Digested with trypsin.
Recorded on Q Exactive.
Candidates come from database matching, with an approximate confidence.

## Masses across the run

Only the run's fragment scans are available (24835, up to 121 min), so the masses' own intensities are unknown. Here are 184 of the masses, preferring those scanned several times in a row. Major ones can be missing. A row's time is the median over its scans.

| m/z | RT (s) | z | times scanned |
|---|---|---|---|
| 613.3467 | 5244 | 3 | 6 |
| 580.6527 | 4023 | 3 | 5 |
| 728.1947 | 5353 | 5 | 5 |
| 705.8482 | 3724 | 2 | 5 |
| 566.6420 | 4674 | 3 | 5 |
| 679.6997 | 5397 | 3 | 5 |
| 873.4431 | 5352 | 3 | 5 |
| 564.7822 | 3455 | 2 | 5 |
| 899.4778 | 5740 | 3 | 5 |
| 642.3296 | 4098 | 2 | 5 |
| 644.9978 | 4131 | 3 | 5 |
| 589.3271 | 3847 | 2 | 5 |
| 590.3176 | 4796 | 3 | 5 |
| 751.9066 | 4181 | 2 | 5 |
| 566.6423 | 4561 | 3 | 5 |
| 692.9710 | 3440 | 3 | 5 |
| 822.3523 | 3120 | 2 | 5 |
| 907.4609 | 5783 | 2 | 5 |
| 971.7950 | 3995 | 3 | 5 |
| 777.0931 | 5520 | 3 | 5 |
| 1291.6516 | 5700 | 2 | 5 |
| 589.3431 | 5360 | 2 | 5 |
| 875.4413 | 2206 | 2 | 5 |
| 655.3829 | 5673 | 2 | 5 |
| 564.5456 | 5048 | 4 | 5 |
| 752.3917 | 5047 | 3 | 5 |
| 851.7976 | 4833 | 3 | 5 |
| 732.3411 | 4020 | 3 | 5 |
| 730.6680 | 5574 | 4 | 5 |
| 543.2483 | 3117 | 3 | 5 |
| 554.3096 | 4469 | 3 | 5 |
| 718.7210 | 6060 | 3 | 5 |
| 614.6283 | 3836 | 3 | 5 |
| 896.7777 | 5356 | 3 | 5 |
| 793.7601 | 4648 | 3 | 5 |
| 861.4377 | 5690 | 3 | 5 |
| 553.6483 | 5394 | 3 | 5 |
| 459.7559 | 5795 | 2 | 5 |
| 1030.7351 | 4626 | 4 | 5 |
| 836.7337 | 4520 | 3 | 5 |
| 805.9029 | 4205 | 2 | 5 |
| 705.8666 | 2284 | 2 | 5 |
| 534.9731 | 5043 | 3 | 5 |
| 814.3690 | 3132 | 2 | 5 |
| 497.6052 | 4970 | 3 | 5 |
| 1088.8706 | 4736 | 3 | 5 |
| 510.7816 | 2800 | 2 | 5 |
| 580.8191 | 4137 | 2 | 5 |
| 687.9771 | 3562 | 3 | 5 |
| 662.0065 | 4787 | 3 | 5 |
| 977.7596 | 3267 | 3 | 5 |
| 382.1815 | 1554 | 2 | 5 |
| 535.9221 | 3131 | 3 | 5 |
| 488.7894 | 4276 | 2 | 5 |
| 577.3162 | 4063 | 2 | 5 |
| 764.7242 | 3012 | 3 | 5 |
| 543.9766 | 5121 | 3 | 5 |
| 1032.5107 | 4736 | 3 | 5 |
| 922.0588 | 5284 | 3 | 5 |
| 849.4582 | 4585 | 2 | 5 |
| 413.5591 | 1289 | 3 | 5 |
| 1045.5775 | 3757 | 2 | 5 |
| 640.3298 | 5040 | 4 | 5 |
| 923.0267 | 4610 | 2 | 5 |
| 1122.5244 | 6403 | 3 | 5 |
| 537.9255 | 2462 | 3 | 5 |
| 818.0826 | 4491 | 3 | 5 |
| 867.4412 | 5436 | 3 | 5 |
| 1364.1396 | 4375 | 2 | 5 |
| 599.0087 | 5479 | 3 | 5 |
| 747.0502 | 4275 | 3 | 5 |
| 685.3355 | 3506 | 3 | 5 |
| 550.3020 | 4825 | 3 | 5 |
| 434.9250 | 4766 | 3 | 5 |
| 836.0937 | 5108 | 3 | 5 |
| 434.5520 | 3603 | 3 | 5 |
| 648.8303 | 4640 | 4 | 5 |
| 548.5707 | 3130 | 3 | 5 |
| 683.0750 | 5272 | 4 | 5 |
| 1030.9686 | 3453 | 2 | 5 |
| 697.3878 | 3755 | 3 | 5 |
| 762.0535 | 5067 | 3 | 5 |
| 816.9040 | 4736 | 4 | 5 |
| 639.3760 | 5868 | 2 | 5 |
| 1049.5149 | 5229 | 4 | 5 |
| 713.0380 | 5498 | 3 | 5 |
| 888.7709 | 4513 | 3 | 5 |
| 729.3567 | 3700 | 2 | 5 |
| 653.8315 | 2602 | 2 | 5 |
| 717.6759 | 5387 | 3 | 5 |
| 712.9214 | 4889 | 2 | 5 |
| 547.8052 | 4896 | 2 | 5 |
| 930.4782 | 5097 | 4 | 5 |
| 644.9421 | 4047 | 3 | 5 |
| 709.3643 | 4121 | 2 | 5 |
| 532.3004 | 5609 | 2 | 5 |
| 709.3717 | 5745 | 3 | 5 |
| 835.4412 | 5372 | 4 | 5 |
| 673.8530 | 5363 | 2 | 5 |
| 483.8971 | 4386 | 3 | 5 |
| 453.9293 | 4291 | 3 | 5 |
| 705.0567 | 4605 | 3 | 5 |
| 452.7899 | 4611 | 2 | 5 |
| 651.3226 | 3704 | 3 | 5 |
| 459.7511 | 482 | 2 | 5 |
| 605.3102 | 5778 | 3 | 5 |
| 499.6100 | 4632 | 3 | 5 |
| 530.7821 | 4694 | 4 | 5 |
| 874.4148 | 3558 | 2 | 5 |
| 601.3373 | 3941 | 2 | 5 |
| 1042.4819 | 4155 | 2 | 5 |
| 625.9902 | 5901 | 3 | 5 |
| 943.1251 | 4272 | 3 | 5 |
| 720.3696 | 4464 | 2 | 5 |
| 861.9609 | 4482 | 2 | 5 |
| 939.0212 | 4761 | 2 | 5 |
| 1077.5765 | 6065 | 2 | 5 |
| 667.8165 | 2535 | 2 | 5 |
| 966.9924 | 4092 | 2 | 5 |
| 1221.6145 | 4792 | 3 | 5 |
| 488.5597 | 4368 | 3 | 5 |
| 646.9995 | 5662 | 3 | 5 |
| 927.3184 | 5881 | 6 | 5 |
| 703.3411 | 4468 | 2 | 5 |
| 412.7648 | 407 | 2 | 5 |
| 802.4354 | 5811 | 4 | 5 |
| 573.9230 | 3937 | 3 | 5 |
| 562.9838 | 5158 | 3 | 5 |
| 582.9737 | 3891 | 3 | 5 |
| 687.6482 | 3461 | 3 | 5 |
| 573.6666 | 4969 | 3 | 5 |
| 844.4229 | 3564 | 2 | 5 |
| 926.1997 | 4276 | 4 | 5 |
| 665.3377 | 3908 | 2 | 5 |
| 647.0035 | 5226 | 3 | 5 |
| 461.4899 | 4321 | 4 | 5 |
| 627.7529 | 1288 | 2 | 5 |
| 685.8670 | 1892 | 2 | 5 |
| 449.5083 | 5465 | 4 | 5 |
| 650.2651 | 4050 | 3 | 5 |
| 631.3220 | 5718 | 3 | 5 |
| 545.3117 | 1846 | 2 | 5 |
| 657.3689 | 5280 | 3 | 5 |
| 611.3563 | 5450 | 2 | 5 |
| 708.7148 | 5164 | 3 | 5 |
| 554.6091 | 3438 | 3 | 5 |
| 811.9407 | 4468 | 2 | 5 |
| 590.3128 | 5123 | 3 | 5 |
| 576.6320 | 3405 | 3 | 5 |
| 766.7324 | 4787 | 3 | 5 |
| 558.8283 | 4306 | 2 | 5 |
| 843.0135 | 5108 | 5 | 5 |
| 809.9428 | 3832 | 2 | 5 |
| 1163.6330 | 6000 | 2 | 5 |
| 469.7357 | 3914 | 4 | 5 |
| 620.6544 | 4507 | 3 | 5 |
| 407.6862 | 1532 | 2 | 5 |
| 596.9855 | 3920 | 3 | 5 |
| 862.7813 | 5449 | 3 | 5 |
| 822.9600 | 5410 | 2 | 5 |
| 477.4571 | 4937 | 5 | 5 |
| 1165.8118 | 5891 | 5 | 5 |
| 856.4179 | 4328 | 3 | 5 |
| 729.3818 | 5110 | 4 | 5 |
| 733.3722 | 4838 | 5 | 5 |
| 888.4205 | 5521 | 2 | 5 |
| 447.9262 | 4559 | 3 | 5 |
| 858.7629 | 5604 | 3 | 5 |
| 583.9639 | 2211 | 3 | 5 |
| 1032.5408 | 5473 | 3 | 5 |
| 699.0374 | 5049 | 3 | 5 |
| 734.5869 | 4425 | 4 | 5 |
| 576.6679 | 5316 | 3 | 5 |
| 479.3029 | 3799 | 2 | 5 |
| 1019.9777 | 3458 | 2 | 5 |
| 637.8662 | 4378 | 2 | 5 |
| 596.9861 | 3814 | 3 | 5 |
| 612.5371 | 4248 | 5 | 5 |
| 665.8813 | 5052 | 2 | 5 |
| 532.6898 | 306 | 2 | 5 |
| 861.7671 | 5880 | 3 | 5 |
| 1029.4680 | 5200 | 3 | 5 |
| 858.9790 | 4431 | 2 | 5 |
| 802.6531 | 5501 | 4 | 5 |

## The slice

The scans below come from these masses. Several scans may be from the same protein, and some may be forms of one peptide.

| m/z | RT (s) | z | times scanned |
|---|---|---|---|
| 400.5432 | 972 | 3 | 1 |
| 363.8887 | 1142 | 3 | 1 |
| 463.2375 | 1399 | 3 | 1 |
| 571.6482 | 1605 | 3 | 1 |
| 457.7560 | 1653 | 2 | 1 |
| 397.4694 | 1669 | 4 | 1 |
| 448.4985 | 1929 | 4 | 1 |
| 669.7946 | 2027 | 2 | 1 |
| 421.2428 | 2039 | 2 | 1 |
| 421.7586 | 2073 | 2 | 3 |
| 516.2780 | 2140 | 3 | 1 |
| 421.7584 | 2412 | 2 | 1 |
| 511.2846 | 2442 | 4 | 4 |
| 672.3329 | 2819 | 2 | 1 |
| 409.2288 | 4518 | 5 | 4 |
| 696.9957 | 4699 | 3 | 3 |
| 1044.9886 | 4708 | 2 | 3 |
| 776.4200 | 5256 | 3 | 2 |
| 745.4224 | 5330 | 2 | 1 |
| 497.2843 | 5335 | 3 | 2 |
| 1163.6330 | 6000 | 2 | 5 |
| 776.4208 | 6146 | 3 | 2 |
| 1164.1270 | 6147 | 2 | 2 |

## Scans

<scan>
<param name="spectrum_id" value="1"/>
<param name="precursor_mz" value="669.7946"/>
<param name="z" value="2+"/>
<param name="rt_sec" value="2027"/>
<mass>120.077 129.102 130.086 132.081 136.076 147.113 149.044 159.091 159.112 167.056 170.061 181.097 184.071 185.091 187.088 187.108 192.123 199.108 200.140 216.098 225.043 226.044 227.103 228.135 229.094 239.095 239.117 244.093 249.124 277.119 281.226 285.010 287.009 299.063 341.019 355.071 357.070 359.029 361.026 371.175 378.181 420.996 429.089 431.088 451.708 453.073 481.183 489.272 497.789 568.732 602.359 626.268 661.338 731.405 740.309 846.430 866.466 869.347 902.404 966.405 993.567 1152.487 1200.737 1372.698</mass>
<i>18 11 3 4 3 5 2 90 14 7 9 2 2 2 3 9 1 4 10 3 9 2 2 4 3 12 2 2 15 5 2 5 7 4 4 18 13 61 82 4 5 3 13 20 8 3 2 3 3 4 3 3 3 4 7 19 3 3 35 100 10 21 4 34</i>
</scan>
What each peak is:
147.113  y1 +K
378.181  y3 +C(+57.02)A
626.268  y5 +TM(+15.99)
740.309  y6 +N
869.347  y7 +E
966.405  y8 +P
1152.487  y9 +W
187.108  b2 +SV
129.102  y1-H2O
130.086  y1-NH3
200.140  y2-H2O
902.404  y8-CH4SO
159.112  a2
159.091  immonium W
Proposed peptides:
#1 SVWPENTM(+15.99)C(+57.02)AK	firm

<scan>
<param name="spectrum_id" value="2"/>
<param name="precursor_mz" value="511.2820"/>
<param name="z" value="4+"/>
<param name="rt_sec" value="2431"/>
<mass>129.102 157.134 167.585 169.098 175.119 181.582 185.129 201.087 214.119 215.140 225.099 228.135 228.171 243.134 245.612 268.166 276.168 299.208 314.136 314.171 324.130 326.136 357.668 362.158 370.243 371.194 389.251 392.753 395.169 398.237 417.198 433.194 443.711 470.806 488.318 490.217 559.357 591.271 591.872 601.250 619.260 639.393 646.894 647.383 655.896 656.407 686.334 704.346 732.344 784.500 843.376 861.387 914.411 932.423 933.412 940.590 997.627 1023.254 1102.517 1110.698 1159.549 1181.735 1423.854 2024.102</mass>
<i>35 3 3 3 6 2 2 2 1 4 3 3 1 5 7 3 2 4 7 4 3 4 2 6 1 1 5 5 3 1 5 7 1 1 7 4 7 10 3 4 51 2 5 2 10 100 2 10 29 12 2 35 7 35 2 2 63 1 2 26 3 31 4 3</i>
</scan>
What each peak is:
175.119  y1 +R
276.168  y2 +T
389.251  y3 +L
488.318  y4 +V
559.357  y5 +A
656.407  y6 +P
784.500  y7 +K
392.753  y7++
940.590  y9 +GV
470.806  y9++
997.627  y10 +G
1110.698  y11 +L
1181.735  y12 +A
655.896  y13++ +E
1423.854  y14 +L
225.099  b2 +HS
362.158  b3 +H
181.582  b3++
433.194  b4 +A
490.217  b5 +G
245.612  b5++
619.260  b6 +E
732.344  b7 +L
861.387  b8 +E
932.423  b9 +A
1102.517  b11 +LG
1159.549  b12 +G
639.393  y6-NH3
646.894  y13-H2O++
647.383  y13-NH3++
601.250  b6-H2O
357.668  b7-H2O++
843.376  b8-H2O
914.411  b9-H2O
704.346  a7
157.134  int(AL-CO)
169.098  int(PA)
185.129  int(AL)
201.087  int(EA)
214.119  int(GGV)
215.140  int(LT)
228.135  int(LGG)
228.171  int(VK)
243.134  int(EL)
268.166  int(PAV)
314.171  int(LEA)
371.194  int(AGEL)
395.169  int(HAGE)
Proposed peptides:
#1 HSHAGELEALGGVKPAVLTR	firm

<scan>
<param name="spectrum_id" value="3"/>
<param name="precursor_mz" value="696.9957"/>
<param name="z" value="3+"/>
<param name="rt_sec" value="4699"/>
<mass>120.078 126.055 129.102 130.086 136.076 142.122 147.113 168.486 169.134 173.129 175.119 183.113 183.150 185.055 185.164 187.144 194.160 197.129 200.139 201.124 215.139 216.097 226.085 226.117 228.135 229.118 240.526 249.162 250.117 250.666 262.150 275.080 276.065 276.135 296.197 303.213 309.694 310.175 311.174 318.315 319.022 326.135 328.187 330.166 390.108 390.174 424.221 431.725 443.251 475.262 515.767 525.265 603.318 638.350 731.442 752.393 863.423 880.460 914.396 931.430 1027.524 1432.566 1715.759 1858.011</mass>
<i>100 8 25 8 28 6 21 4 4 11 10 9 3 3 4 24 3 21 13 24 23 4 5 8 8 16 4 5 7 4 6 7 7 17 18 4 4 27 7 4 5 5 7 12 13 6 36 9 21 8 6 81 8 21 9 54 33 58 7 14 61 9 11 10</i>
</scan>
What each peak is:
147.113  y1 +K
310.175  y2 +Y
424.221  y3 +N
525.265  y4 +T
638.350  y5 +L
752.393  y6 +N
880.460  y7 +Q
1027.524  y8 +F
215.139  b2 +LT
443.251  b4 +VE
931.430  b8
129.102  y1-H2O
130.086  y1-NH3
863.423  y7-NH3
431.725  y7-H2O++
197.129  b2-H2O
296.197  b3-H2O
914.396  b8-NH3
187.144  a2
173.129  int(TV-CO)
183.113  int(TV-H2O)
200.139  int(NL-CO)
201.124  int(TV)
216.097  int(TN)
228.135  int(NL)
229.118  int(VE)
275.080  int(C(+57.02)N)
276.065  int(DC(+57.02))
276.135  int(FQ)
328.187  int(VEV)
330.166  int(TVE)
390.108  int(DC(+57.02)N)
136.076  immonium Y
Proposed peptides:
#1 LTVEVDC(+57.02)NMFQNLTNYK	firm

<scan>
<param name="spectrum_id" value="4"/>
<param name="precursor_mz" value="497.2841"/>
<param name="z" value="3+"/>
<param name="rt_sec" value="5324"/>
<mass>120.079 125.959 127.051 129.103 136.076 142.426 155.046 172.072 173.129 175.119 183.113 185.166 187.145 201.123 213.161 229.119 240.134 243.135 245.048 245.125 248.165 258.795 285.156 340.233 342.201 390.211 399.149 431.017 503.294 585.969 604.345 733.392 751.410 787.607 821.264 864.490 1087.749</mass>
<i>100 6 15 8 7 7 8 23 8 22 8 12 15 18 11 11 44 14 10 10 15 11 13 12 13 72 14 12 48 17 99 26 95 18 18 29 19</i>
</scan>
What each peak is:
175.119  y1 +R
390.211  y3 +QS
503.294  y4 +I
604.345  y5 +T
751.410  y6 +F
864.490  y7 +L
172.072  b2 +GN
285.156  b3 +L
245.125  y2-NH3
155.046  b2-NH3
185.166  int(VL-CO)
201.123  int(EV-CO)
213.161  int(VL)
229.119  int(EV)
243.135  int(LE)
342.201  int(LEV)
120.079  immonium F
Proposed peptides:
#1 GNLEVLLFTIQSR	firm

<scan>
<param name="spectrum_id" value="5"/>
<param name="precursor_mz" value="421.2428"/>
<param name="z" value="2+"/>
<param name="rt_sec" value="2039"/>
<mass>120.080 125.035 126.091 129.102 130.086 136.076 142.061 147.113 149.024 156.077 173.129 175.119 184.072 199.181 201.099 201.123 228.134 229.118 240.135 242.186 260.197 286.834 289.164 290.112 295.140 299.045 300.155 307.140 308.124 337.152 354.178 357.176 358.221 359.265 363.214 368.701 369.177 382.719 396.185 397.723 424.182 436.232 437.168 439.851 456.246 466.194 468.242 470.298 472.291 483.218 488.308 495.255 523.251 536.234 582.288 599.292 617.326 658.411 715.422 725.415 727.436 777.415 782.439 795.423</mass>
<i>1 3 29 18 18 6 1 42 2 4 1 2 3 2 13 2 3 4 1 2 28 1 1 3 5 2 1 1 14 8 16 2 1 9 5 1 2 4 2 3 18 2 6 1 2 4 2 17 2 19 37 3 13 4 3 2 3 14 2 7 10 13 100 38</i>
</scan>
What each peak is:
147.113  y1 +K
260.197  y2 +L
359.265  y3 +V
488.308  y4 +E
354.178  b4
483.218  b5 +E
582.288  b6 +V
129.102  y1-H2O
130.086  y1-NH3
242.186  y2-H2O
470.298  y4-H2O
337.152  b4-NH3
466.194  b5-NH3
Proposed peptides:
#1 AANPEVLK	good

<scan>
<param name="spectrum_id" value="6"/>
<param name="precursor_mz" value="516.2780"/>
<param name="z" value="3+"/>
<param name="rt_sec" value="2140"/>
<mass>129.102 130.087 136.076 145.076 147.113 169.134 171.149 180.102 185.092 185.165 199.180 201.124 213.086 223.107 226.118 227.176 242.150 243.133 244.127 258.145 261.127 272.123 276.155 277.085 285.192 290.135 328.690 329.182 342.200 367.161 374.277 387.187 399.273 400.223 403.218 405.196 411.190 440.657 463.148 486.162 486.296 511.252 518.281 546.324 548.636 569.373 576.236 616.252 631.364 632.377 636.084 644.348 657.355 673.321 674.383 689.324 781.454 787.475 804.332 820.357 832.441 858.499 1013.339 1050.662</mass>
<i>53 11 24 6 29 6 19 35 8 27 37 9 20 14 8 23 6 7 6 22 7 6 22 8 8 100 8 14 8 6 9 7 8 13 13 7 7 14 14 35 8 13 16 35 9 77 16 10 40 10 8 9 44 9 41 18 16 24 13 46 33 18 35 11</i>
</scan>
What each peak is:
147.113  y1 +K
374.277  y3 +KV
546.324  y5 +GD
674.383  y6 +Q
787.475  y7 +I
858.499  y8 +A
486.296  y9++ +I
261.127  b2 +LM(+15.99)
576.236  b5 +EAD
689.324  b6 +I
129.102  y1-H2O
130.087  y1-NH3
657.355  y6-NH3
328.690  y6-H2O++
329.182  y6-NH3++
463.148  int(M(+15.99)EAD)
Proposed peptides:
#1 LM(+15.99)EADIAIQGDKVK	firm

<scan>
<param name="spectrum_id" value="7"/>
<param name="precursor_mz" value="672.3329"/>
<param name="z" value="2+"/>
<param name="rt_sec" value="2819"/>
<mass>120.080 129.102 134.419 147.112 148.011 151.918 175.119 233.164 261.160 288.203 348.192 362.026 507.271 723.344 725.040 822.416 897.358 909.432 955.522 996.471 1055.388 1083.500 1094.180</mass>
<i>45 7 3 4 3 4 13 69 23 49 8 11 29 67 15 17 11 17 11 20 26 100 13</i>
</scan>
What each peak is:
175.119  y1 +R
507.271  y4 +GFQ
723.344  y6 +SE
822.416  y7 +V
909.432  y8 +S
996.471  y9 +S
1083.500  y10 +S
261.160  b2 +LF
348.192  b3 +S
233.164  a2
120.080  immonium F
Proposed peptides:
#1 LFSSSVSEGFQR	firm

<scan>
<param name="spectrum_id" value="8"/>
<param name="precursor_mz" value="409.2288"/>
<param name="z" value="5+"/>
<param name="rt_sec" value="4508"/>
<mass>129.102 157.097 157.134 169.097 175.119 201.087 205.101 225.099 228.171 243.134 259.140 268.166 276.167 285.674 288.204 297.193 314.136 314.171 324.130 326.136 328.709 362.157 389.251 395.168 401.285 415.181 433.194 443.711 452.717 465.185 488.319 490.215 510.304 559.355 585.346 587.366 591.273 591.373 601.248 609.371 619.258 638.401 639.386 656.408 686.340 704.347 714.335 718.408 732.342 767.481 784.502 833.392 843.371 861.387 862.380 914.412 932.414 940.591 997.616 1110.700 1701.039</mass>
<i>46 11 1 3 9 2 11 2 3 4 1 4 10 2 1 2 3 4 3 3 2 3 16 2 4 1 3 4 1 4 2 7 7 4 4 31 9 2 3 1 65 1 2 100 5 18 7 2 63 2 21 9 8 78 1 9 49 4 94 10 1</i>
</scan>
Same neutral mass as scan 2, at another charge, but 35 min later. The peaks in common include scan 2's y3, y4, y5, y6, y7, y9, y10 and y11.
What each peak is:
175.119  y1 +R
276.167  y2 +T
389.251  y3 +L
488.319  y4 +V
559.355  y5 +A
656.408  y6 +P
328.709  y6++
784.502  y7 +K
940.591  y9 +GV
997.616  y10 +G
1110.700  y11 +L
591.373  y12++ +A
225.099  b2 +HS
362.157  b3 +H
433.194  b4 +A
490.215  b5 +G
619.258  b6 +E
732.342  b7 +L
861.387  b8 +E
932.414  b9 +A
259.140  y2-NH3
638.401  y6-H2O
639.386  y6-NH3
767.481  y7-NH3
415.181  b4-H2O
601.248  b6-H2O
714.335  b7-H2O
843.371  b8-H2O
914.412  b9-H2O
704.347  a7
833.392  a8
129.102  int(GV-CO)
157.097  int(GV)
169.097  int(PA)
201.087  int(EA)
228.171  int(VK)
243.134  int(EL)
268.166  int(PAV)
297.193  int(KPA)
314.171  int(LEA)
395.168  int(HAGE)
Proposed peptides:
#1 HSHAGELEALGGVKPAVLTR	firm

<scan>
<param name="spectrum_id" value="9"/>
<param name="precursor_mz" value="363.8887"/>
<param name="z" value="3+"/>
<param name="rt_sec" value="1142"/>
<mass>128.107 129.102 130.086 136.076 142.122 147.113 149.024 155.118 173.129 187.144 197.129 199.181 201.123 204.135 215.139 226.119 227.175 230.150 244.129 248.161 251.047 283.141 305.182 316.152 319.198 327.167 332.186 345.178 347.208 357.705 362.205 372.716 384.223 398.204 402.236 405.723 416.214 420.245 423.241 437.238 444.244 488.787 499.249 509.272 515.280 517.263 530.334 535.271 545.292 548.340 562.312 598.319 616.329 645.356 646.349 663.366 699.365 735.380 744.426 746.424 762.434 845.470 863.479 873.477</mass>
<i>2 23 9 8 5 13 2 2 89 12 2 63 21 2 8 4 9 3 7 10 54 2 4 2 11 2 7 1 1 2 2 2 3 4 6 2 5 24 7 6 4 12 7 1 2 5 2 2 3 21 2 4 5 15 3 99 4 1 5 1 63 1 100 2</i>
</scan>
What each peak is:
147.113  y1 +K
248.161  y2 +T
319.198  y3 +A
420.245  y4 +T
548.340  y5 +K
663.366  y6 +D
332.186  y6++
762.434  y7 +V
863.479  y8 +T
488.787  y9++ +I
227.175  b2 +II
129.102  y1-H2O
130.086  y1-NH3
230.150  y2-H2O
402.236  y4-H2O
530.334  y5-H2O
645.356  y6-H2O
744.426  y7-H2O
372.716  y7-H2O++
845.470  y8-H2O
423.241  y8-H2O++
199.181  a2
173.129  int(TV-CO)
187.144  int(IT-CO)
197.129  int(IT-H2O)
201.123  int(TV)
215.139  int(IT)
244.129  int(DK)
316.152  int(TVD)
327.167  int(DKT-H2O)
345.178  int(DKT)
416.214  int(DKTA)
444.244  int(TVDK)
Proposed peptides:
#1 IITVDKTATK	firm

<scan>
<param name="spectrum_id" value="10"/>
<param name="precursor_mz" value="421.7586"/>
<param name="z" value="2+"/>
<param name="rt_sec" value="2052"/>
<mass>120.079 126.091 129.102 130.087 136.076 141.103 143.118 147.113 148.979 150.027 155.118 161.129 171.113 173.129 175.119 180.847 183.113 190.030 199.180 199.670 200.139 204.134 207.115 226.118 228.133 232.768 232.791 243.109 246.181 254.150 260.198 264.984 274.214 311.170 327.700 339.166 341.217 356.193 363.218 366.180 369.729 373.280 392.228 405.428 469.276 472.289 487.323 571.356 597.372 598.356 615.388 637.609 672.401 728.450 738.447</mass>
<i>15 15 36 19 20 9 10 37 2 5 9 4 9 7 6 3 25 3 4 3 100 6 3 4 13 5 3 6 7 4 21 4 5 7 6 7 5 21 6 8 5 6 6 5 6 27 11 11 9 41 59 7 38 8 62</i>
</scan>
What each peak is:
147.113  y1 +K
260.198  y2 +L
373.280  y3 +L
487.323  y4 +N
615.388  y5 +Q
228.133  b2 +NI
356.193  b3 +Q
129.102  y1-H2O
130.087  y1-NH3
598.356  y5-NH3
339.166  b3-NH3
200.139  a2
243.109  int(QN)
341.217  int(NLL)
469.276  int(IQNL)
Proposed peptides:
#1 NIQNLLK	fair

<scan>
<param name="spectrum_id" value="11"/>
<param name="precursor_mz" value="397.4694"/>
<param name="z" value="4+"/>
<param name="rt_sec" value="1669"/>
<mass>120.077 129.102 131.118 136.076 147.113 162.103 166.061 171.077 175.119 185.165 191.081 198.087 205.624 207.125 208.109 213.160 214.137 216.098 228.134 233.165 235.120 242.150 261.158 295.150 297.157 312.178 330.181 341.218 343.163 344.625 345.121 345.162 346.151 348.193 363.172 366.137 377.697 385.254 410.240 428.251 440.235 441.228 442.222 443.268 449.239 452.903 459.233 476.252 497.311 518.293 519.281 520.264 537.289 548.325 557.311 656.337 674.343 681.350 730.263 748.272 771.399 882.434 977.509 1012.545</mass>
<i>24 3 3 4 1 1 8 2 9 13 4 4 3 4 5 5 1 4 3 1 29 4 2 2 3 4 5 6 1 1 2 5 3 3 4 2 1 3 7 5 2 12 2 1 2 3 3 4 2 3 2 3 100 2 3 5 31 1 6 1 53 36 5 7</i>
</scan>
What each peak is:
175.119  y1 +R
312.178  y2 +H
440.235  y3 +Q
537.289  y4 +P
674.343  y5 +H
771.399  y6 +P
1012.545  y8 +LQ
213.160  b2 +IV
341.218  b3 +Q
428.251  b4 +S
295.150  y2-NH3
519.281  y4-H2O
520.264  y4-NH3
882.434  y7-NH3
410.240  b4-H2O
557.311  b5-H2O
185.165  a2
198.087  int(QS-H2O)
207.125  int(PH-CO)
216.098  int(QS)
228.134  int(VQ)
233.165  int(FL-CO)
235.120  int(PH)
242.150  int(LQ)
261.158  int(FL)
330.181  int(SFL-H2O)
348.193  int(SFL)
476.252  int(QSFL)
Proposed peptides:
#1 IVQSFLQPHPQHR	firm

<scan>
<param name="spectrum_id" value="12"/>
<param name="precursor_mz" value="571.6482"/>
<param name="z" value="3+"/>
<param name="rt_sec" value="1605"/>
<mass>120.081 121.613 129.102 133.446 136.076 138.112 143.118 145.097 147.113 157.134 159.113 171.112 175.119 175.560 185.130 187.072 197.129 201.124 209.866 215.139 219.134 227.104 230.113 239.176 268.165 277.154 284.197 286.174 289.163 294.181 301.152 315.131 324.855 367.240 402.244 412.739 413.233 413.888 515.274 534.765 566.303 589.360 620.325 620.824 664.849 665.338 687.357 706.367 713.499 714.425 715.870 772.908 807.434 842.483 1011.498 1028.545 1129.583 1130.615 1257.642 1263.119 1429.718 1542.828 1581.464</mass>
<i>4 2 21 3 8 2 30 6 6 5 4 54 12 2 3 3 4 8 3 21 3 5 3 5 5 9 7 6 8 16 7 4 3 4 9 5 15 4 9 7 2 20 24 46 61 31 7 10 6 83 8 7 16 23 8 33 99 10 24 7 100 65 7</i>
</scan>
What each peak is:
175.119  y1 +R
289.163  y2 +N
402.244  y3 +I
714.425  y6 +PSK
842.483  y7 +Q
1028.545  y9 +GE
1129.583  y10 +T
1257.642  y11 +Q
664.849  y12++ +A
1429.718  y13 +T
1542.828  y14 +L
807.434  y15++ +A
171.112  b2 +VA
284.197  b3 +L
412.739  y7-H2O++
413.233  y7-NH3++
620.325  y11-H2O++
620.824  y11-NH3++
706.367  y13-H2O++
143.118  a2
157.134  int(AL-CO)
185.130  int(AL)
187.072  int(GE)
197.129  int(LT-H2O)
215.139  int(LT)
230.113  int(QT)
268.165  int(ALT-H2O)
286.174  int(ALT)
301.152  int(TAQ)
315.131  int(GEQ)
Proposed peptides:
#1 VALTAQTGEQPSKINR	firm

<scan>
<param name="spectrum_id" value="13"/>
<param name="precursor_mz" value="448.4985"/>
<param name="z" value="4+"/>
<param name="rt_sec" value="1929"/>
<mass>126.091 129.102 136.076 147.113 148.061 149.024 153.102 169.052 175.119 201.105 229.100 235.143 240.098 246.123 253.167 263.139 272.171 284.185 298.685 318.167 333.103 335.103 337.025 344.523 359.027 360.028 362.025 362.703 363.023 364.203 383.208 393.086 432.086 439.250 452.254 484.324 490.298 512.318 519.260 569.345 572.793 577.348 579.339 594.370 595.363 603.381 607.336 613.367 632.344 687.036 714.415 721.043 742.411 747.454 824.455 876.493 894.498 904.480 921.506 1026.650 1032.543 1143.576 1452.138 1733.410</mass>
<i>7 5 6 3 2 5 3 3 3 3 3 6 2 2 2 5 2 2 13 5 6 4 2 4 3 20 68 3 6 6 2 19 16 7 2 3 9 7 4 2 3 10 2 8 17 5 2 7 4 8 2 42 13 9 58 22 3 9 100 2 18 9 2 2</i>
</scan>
What each peak is:
175.119  y1 +R
272.171  y2 +P
298.685  y5++ +PAR
364.203  y6++ +M
824.455  y7 +P
921.506  y8 +P
512.318  b4
613.367  b5 +T
742.411  b6 +E
579.339  y5-NH3
904.480  y8-NH3
1032.543  y9-NH3
253.167  b2-NH3
362.703  b6-H2O++
484.324  a4
714.415  a6
201.105  int(PM-CO)
229.100  int(PM)
Proposed peptides:
#1 LRELTEQPPMPARPR	firm

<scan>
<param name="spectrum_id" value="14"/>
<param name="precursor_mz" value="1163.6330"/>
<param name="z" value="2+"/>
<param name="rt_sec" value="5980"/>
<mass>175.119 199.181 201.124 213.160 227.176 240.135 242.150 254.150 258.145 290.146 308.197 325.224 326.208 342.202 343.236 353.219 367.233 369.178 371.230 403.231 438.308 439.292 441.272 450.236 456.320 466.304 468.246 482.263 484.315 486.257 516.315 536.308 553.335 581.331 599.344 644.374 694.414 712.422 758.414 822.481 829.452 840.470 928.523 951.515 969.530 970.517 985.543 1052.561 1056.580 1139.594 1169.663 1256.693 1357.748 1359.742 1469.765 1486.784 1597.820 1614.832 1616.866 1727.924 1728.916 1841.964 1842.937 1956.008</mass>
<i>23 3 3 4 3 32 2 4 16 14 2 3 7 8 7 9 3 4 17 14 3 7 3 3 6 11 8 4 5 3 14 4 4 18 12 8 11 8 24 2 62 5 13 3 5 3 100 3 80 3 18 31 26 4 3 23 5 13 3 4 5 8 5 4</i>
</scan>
What each peak is:
175.119  y1 +R
290.146  y2 +D
403.231  y3 +L
516.315  y4 +L
644.374  y5 +Q
758.414  y6 +N
829.452  y7 +A
928.523  y8 +V
985.543  y9 +G
1056.580  y10 +A
1169.663  y11 +L
1256.693  y12 +S
1357.748  y13 +T
1486.784  y14 +E
1614.832  y15 +Q
1727.924  y16 +L
1842.937  y17 +D
258.145  b3 +GTV
371.230  b4 +L
484.315  b5 +L
599.344  b6 +D
712.422  b7 +L
969.530  b9 +QE
1469.765  y14-NH3
1597.820  y15-NH3
240.135  b3-H2O
353.219  b4-H2O
466.304  b5-H2O
581.331  b6-H2O
694.414  b7-H2O
822.481  b8-H2O
951.515  b9-H2O
1052.561  b10-H2O
1139.594  b11-H2O
343.236  a4
456.320  a5
199.181  int(LL-CO)
201.124  int(TV)
213.160  int(VL)
227.176  int(LL)
242.150  int(LQ)
342.202  int(LLD)
441.272  int(VLLD)
1728.916  y16 iso1
Proposed peptides:
#1 GTVLLDLQETSLAGVANQLLDR	firm

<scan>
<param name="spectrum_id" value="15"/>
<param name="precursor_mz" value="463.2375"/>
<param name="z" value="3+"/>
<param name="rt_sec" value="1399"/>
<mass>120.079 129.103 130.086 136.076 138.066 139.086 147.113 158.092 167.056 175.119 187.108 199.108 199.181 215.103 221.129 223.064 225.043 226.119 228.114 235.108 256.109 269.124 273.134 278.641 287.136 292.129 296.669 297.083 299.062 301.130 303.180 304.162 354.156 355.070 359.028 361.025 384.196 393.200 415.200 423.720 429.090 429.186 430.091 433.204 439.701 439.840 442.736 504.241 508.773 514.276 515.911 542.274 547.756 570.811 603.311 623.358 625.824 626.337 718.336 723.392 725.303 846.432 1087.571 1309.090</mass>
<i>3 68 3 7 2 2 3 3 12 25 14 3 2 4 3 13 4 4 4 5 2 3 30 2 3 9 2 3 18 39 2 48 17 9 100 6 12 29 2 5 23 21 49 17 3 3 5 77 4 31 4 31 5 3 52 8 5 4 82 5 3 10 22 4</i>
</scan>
What each peak is:
175.119  y1 +R
304.162  y2 +E
433.204  y3 +E
504.241  y4 +A
603.311  y5 +V
718.336  y6 +D
846.432  y7 +K
423.720  y7++
508.773  y9++ +GL
1087.571  y10 +A
625.824  y11++ +Y
301.130  b2 +HY
429.186  b4 +AG
542.274  b5 +L
393.200  b7++ +KD
442.736  b8++ +V
158.092  y1-NH3
287.136  y2-NH3
354.156  b3-H2O
384.196  b7-H2O++
273.134  a2
514.276  a5
187.108  int(DV-CO)
215.103  int(DV)
235.108  int(YA)
292.129  int(YAG)
136.076  immonium Y
Proposed peptides:
#1 HYAGLKDVAEER	firm

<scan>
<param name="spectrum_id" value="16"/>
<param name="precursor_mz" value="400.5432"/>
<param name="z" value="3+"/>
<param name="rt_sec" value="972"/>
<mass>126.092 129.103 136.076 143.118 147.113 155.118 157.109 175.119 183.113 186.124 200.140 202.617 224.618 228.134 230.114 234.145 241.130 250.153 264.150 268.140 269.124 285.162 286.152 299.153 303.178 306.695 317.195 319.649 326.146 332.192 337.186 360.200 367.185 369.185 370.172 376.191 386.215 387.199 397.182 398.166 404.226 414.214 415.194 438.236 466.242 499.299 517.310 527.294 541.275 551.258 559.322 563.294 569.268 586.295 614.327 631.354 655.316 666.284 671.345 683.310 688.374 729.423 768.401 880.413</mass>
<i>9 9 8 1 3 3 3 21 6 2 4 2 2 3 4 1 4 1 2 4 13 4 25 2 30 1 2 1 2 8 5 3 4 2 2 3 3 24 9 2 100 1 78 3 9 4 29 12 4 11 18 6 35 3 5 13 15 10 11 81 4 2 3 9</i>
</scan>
What each peak is:
175.119  y1 +R
303.178  y2 +Q
404.226  y3 +T
202.617  y3++
517.310  y4 +I
631.354  y5 +N
688.374  y6 +G
286.152  b2 +RE
415.194  b3 +E
569.268  b5 +PG
683.310  b6 +N
157.109  y1-H2O
386.215  y3-H2O
499.299  y4-H2O
250.153  y4-H2O++
614.327  y5-NH3
671.345  y6-NH3
768.401  y7-NH3
268.140  b2-H2O
269.124  b2-NH3
397.182  b3-H2O
398.166  b3-NH3
551.258  b5-H2O
666.284  b6-NH3
880.413  b8-NH3
387.199  a3
541.275  a5
655.316  a6
200.140  int(NI-CO)
228.134  int(NI)
230.114  int(TQ)
Proposed peptides:
#1 REEPGNITQR	firm

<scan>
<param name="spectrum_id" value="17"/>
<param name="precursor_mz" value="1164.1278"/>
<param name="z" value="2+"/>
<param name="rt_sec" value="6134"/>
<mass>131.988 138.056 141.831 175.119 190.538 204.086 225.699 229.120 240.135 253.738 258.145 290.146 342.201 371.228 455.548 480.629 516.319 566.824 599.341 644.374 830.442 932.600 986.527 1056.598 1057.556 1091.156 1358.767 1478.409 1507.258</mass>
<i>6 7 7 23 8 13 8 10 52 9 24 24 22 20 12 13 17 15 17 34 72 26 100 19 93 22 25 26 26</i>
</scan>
Against scan 14, this peptide measures about 0.99 Da heavier. Shared peaks include that scan's b3, b4, b6, y1, y2, y4 and y5. Shifted by that mass: scan 14's y7 to 830.442, y9 to 986.527, y10 to 1057.556.
What each peak is:
175.119  y1 +R
290.146  y2 +D
516.319  y4 +LL
644.374  y5 +Q
830.442  y7 +AN(+0.98)
986.527  y9 +GV
1057.556  y10 +A
258.145  b3 +GTV
371.228  b4 +L
599.341  b6 +LD
240.135  b3-H2O
229.120  int(LD)
342.201  int(LLD)
Proposed peptides:
#1 GTVLLDLQETSLAGVAN(+0.98)QLLDR	good

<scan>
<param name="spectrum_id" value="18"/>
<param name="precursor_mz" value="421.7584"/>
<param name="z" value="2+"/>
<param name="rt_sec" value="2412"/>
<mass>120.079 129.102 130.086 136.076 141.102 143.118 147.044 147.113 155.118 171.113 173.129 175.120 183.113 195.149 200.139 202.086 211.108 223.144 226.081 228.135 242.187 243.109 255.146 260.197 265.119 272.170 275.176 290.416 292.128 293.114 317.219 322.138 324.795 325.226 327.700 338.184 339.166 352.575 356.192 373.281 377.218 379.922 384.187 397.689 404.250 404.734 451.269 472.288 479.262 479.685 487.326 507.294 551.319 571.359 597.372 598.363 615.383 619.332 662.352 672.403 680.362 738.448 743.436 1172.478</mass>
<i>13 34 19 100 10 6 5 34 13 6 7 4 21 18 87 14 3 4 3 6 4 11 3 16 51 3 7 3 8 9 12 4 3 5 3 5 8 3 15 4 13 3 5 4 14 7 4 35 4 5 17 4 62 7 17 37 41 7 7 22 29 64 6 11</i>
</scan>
What each peak is:
147.113  y1 +K
260.197  y2 +L
373.281  y3 +L
487.326  y4 +N
615.383  y5 +Q
228.135  b2 +NI
356.192  b3 +Q
129.102  y1-H2O
130.086  y1-NH3
242.187  y2-H2O
598.363  y5-NH3
211.108  b2-NH3
338.184  b3-H2O
339.166  b3-NH3
200.139  a2
Proposed peptides:
#1 NIQNLLK	good
Probable co-eluting peptide: YEFSGLK (2+), giving b2 293.114, y3 317.219, y4 404.250, y5 551.319, y6 680.362

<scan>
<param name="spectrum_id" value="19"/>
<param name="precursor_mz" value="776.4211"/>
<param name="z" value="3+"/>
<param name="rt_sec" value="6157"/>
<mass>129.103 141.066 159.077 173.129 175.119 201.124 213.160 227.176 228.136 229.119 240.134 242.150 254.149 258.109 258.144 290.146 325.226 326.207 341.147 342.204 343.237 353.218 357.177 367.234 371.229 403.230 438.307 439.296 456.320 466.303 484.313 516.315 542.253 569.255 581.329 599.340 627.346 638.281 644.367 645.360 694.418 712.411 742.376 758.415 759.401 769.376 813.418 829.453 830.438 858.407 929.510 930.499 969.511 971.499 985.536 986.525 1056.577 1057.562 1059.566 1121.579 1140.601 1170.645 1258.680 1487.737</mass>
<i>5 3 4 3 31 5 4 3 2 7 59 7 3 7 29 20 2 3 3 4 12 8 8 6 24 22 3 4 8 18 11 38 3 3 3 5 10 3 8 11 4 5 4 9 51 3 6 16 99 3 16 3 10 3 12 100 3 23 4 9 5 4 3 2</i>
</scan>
The same neutral mass as scan 17, in a different charge state and at about the same time. Shared peaks include scan 17's b6, y1, y2, y4, y5, y7, y9 and y10.
What each peak is:
175.119  y1 +R
290.146  y2 +D
403.230  y3 +L
516.315  y4 +L
644.367  y5 +Q
759.401  y6 +N(+0.98)
830.438  y7 +A
929.510  y8 +V
986.525  y9 +G
1057.562  y10 +A
1170.645  y11 +L
159.077  b2 +GT
258.144  b3 +V
371.229  b4 +L
484.313  b5 +L
599.340  b6 +D
627.346  y5-NH3
742.376  y6-NH3
813.418  y7-NH3
141.066  b2-H2O
240.134  b3-H2O
353.218  b4-H2O
466.303  b5-H2O
581.329  b6-H2O
694.418  b7-H2O
343.237  a4
456.320  a5
173.129  int(TV-CO)
201.124  int(TV)
213.160  int(VL)
227.176  int(LL)
228.136  int(AGV)
229.119  int(LD)
242.150  int(LQ)
258.109  int(QE)
342.204  int(LLD)
357.177  int(DLQ)
Proposed peptides:
#1 GTVLLDLQETSLAGVAN(+0.98)QLLDR	tentative
#2 GTVLLDLQETSLAGVANQ(+0.98)LLDR	tentative
The fragments leave the site open.

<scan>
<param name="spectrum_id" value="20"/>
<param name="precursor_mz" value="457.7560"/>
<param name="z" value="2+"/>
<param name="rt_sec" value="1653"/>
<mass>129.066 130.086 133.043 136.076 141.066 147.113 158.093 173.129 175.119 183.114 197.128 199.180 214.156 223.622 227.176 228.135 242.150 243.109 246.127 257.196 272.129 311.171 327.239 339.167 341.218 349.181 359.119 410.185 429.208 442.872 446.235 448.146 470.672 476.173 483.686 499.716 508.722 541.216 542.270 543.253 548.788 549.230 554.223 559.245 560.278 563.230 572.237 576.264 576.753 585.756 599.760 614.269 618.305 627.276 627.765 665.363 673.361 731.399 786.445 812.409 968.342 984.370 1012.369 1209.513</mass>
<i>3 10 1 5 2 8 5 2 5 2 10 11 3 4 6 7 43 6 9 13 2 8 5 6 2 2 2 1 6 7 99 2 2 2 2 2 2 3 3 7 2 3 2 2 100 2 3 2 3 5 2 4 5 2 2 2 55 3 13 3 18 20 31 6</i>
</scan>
What each peak is:
175.119  y1 +R
349.181  y3 +SS
446.235  y4 +P
223.622  y4++
560.278  y5 +N
673.361  y6 +L
786.445  y7 +L
129.066  b2 +GA
242.150  b3 +L
158.093  y1-NH3
429.208  y4-NH3
542.270  y5-H2O
543.253  y5-NH3
272.129  y5-NH3++
214.156  a3
199.180  int(LL-CO)
227.176  int(LL)
228.135  int(LN)
341.218  int(LLN)
Proposed peptides:
#1 GALLNPSSR	firm

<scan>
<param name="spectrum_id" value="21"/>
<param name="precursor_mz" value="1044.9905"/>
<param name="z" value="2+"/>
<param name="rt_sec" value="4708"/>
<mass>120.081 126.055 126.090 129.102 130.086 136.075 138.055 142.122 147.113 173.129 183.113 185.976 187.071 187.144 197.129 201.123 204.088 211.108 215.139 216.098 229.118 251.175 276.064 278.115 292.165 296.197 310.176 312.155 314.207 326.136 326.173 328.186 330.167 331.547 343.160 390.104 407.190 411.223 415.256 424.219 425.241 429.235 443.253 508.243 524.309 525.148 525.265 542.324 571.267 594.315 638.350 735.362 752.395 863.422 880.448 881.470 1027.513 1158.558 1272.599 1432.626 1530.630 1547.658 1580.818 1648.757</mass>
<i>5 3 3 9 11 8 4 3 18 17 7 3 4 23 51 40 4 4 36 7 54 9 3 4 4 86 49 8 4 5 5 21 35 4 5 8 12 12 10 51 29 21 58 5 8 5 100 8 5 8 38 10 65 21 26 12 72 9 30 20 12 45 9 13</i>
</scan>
Same neutral mass as scan 3, at another charge and at about the same time. Shared peaks include that scan's y1, y2, y3, y4, y5, y6, y7 and y8.
What each peak is:
147.113  y1 +K
310.176  y2 +Y
424.219  y3 +N
525.265  y4 +T
638.350  y5 +L
752.395  y6 +N
880.448  y7 +Q
1027.513  y8 +F
1158.558  y9 +M
1272.599  y10 +N
1432.626  y11 +C(+57.02)
1547.658  y12 +D
215.139  b2 +LT
314.207  b3 +V
443.253  b4 +E
542.324  b5 +V
129.102  y1-H2O
130.086  y1-NH3
292.165  y2-H2O
407.190  y3-NH3
508.243  y4-NH3
735.362  y6-NH3
863.422  y7-NH3
571.267  y9-NH3++
1530.630  y12-NH3
197.129  b2-H2O
296.197  b3-H2O
425.241  b4-H2O
524.309  b5-H2O
187.144  a2
415.256  a4
173.129  int(TV-CO)
183.113  int(TV-H2O)
201.123  int(TV)
211.108  int(VE-H2O)
216.098  int(TN)
229.118  int(VE)
276.064  int(DC(+57.02))
278.115  int(NY)
312.155  int(TVE-H2O)
328.186  int(VEV)
330.167  int(TVE)
390.104  int(DC(+57.02)N)
429.235  int(TVEV)
120.081  immonium F
136.075  immonium Y
Proposed peptides:
#1 LTVEVDC(+57.02)NMFQNLTNYK	firm

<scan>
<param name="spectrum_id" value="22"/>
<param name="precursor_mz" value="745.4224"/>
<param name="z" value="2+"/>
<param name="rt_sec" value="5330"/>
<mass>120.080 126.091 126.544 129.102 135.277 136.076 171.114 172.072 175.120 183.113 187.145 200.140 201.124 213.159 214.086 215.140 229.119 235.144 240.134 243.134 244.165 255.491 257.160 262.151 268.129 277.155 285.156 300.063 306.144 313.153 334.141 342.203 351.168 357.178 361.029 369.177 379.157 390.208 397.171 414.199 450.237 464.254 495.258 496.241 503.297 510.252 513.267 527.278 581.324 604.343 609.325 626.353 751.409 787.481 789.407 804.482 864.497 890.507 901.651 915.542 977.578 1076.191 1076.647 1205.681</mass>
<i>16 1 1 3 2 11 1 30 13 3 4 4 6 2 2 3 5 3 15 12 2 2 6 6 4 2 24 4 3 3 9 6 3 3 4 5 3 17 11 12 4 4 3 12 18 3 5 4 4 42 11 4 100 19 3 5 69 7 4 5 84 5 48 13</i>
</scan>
The same neutral mass as scan 4, in a different charge state and at about the same time. Recurring here: that scan's b2, b3, y1, y3, y4, y5, y6 and y7.
What each peak is:
175.120  y1 +R
262.151  y2 +S
390.208  y3 +Q
503.297  y4 +I
604.343  y5 +T
751.409  y6 +F
864.497  y7 +L
977.578  y8 +L
1076.647  y9 +V
1205.681  y10 +E
172.072  b2 +GN
285.156  b3 +L
414.199  b4 +E
513.267  b5 +V
626.353  b6 +L
268.129  b3-NH3
397.171  b4-NH3
495.258  b5-H2O
496.241  b5-NH3
609.325  b6-NH3
257.160  a3
187.145  int(TI-CO)
201.124  int(EV-CO)
213.159  int(VL)
215.140  int(TI)
229.119  int(EV)
243.134  int(LE)
342.203  int(LEV)
357.178  int(NLE)
120.080  immonium F
Proposed peptides:
#1 GNLEVLLFTIQSR	firm

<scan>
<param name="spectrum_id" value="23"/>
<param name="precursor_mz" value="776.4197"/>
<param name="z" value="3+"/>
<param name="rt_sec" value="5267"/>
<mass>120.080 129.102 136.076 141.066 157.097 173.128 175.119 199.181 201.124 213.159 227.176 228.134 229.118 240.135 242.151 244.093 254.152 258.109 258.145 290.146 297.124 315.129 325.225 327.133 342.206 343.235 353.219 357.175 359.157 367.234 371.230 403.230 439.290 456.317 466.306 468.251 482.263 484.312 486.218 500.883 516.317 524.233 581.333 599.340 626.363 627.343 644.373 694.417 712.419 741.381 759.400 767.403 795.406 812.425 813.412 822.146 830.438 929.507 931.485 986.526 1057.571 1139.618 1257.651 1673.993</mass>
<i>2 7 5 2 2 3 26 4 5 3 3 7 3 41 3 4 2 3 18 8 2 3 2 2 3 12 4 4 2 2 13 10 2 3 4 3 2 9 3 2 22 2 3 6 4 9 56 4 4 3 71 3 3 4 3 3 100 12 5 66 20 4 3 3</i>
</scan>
Same neutral mass as scan 17, at another charge, but 14 min earlier. Recurring here: scan 17's b6, y1, y2, y4, y5, y7, y9 and y10.
What each peak is:
175.119  y1 +R
290.146  y2 +D
403.230  y3 +L
516.317  y4 +L
644.373  y5 +Q
759.400  y6 +N(+0.98)
830.438  y7 +A
929.507  y8 +V
986.526  y9 +G
1057.571  y10 +A
258.145  b3 +GTV
371.230  b4 +L
484.312  b5 +L
599.340  b6 +D
712.419  b7 +L
626.363  y5-H2O
627.343  y5-NH3
812.425  y7-H2O
813.412  y7-NH3
141.066  b2-H2O
240.135  b3-H2O
353.219  b4-H2O
466.306  b5-H2O
581.333  b6-H2O
694.417  b7-H2O
343.235  a4
456.317  a5
129.102  int(GV-CO)
157.097  int(GV)
173.128  int(TV-CO)
199.181  int(LL-CO)
201.124  int(TV)
213.159  int(VL)
227.176  int(LL)
228.134  int(AGV)
229.118  int(LD)
242.151  int(LQ)
244.093  int(N(+0.98)Q)
258.109  int(QE)
315.129  int(AN(+0.98)Q)
357.175  int(DLQ)
359.157  int(QET)
486.218  int(DLQE)
Proposed peptides:
#1 GTVLLDLQETSLAGVAN(+0.98)QLLDR	firm

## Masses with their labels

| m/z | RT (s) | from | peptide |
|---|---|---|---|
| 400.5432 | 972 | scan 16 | REEPGNITQR |
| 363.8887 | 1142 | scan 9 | IITVDKTATK |
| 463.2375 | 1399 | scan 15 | HYAGLKDVAEER |
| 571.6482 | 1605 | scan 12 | VALTAQTGEQPSKINR |
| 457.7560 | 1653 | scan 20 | GALLNPSSR |
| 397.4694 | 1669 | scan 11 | IVQSFLQPHPQHR |
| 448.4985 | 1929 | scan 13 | LRELTEQPPMPARPR |
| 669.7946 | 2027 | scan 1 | SVWPENTM(+15.99)C(+57.02)AK |
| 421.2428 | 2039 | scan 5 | AANPEVLK |
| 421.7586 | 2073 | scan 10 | NIQNLLK (uncertain) |
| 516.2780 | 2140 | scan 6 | LM(+15.99)EADIAIQGDKVK |
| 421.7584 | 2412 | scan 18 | NIQNLLK |
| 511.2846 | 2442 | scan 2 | HSHAGELEALGGVKPAVLTR |
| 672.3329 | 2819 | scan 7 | LFSSSVSEGFQR |
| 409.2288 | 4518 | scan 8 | HSHAGELEALGGVKPAVLTR |
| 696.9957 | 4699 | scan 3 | LTVEVDC(+57.02)NMFQNLTNYK |
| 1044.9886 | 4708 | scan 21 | LTVEVDC(+57.02)NMFQNLTNYK |
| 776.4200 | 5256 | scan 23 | GTVLLDLQETSLAGVAN(+0.98)QLLDR |
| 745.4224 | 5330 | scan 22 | GNLEVLLFTIQSR |
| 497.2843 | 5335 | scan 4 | GNLEVLLFTIQSR |
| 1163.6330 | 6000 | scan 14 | GTVLLDLQETSLAGVANQLLDR |
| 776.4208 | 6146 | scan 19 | GTVLLDLQETSLAGVAN(+0.98)QLLDR (site uncertain) |
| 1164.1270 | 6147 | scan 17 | GTVLLDLQETSLAGVAN(+0.98)QLLDR |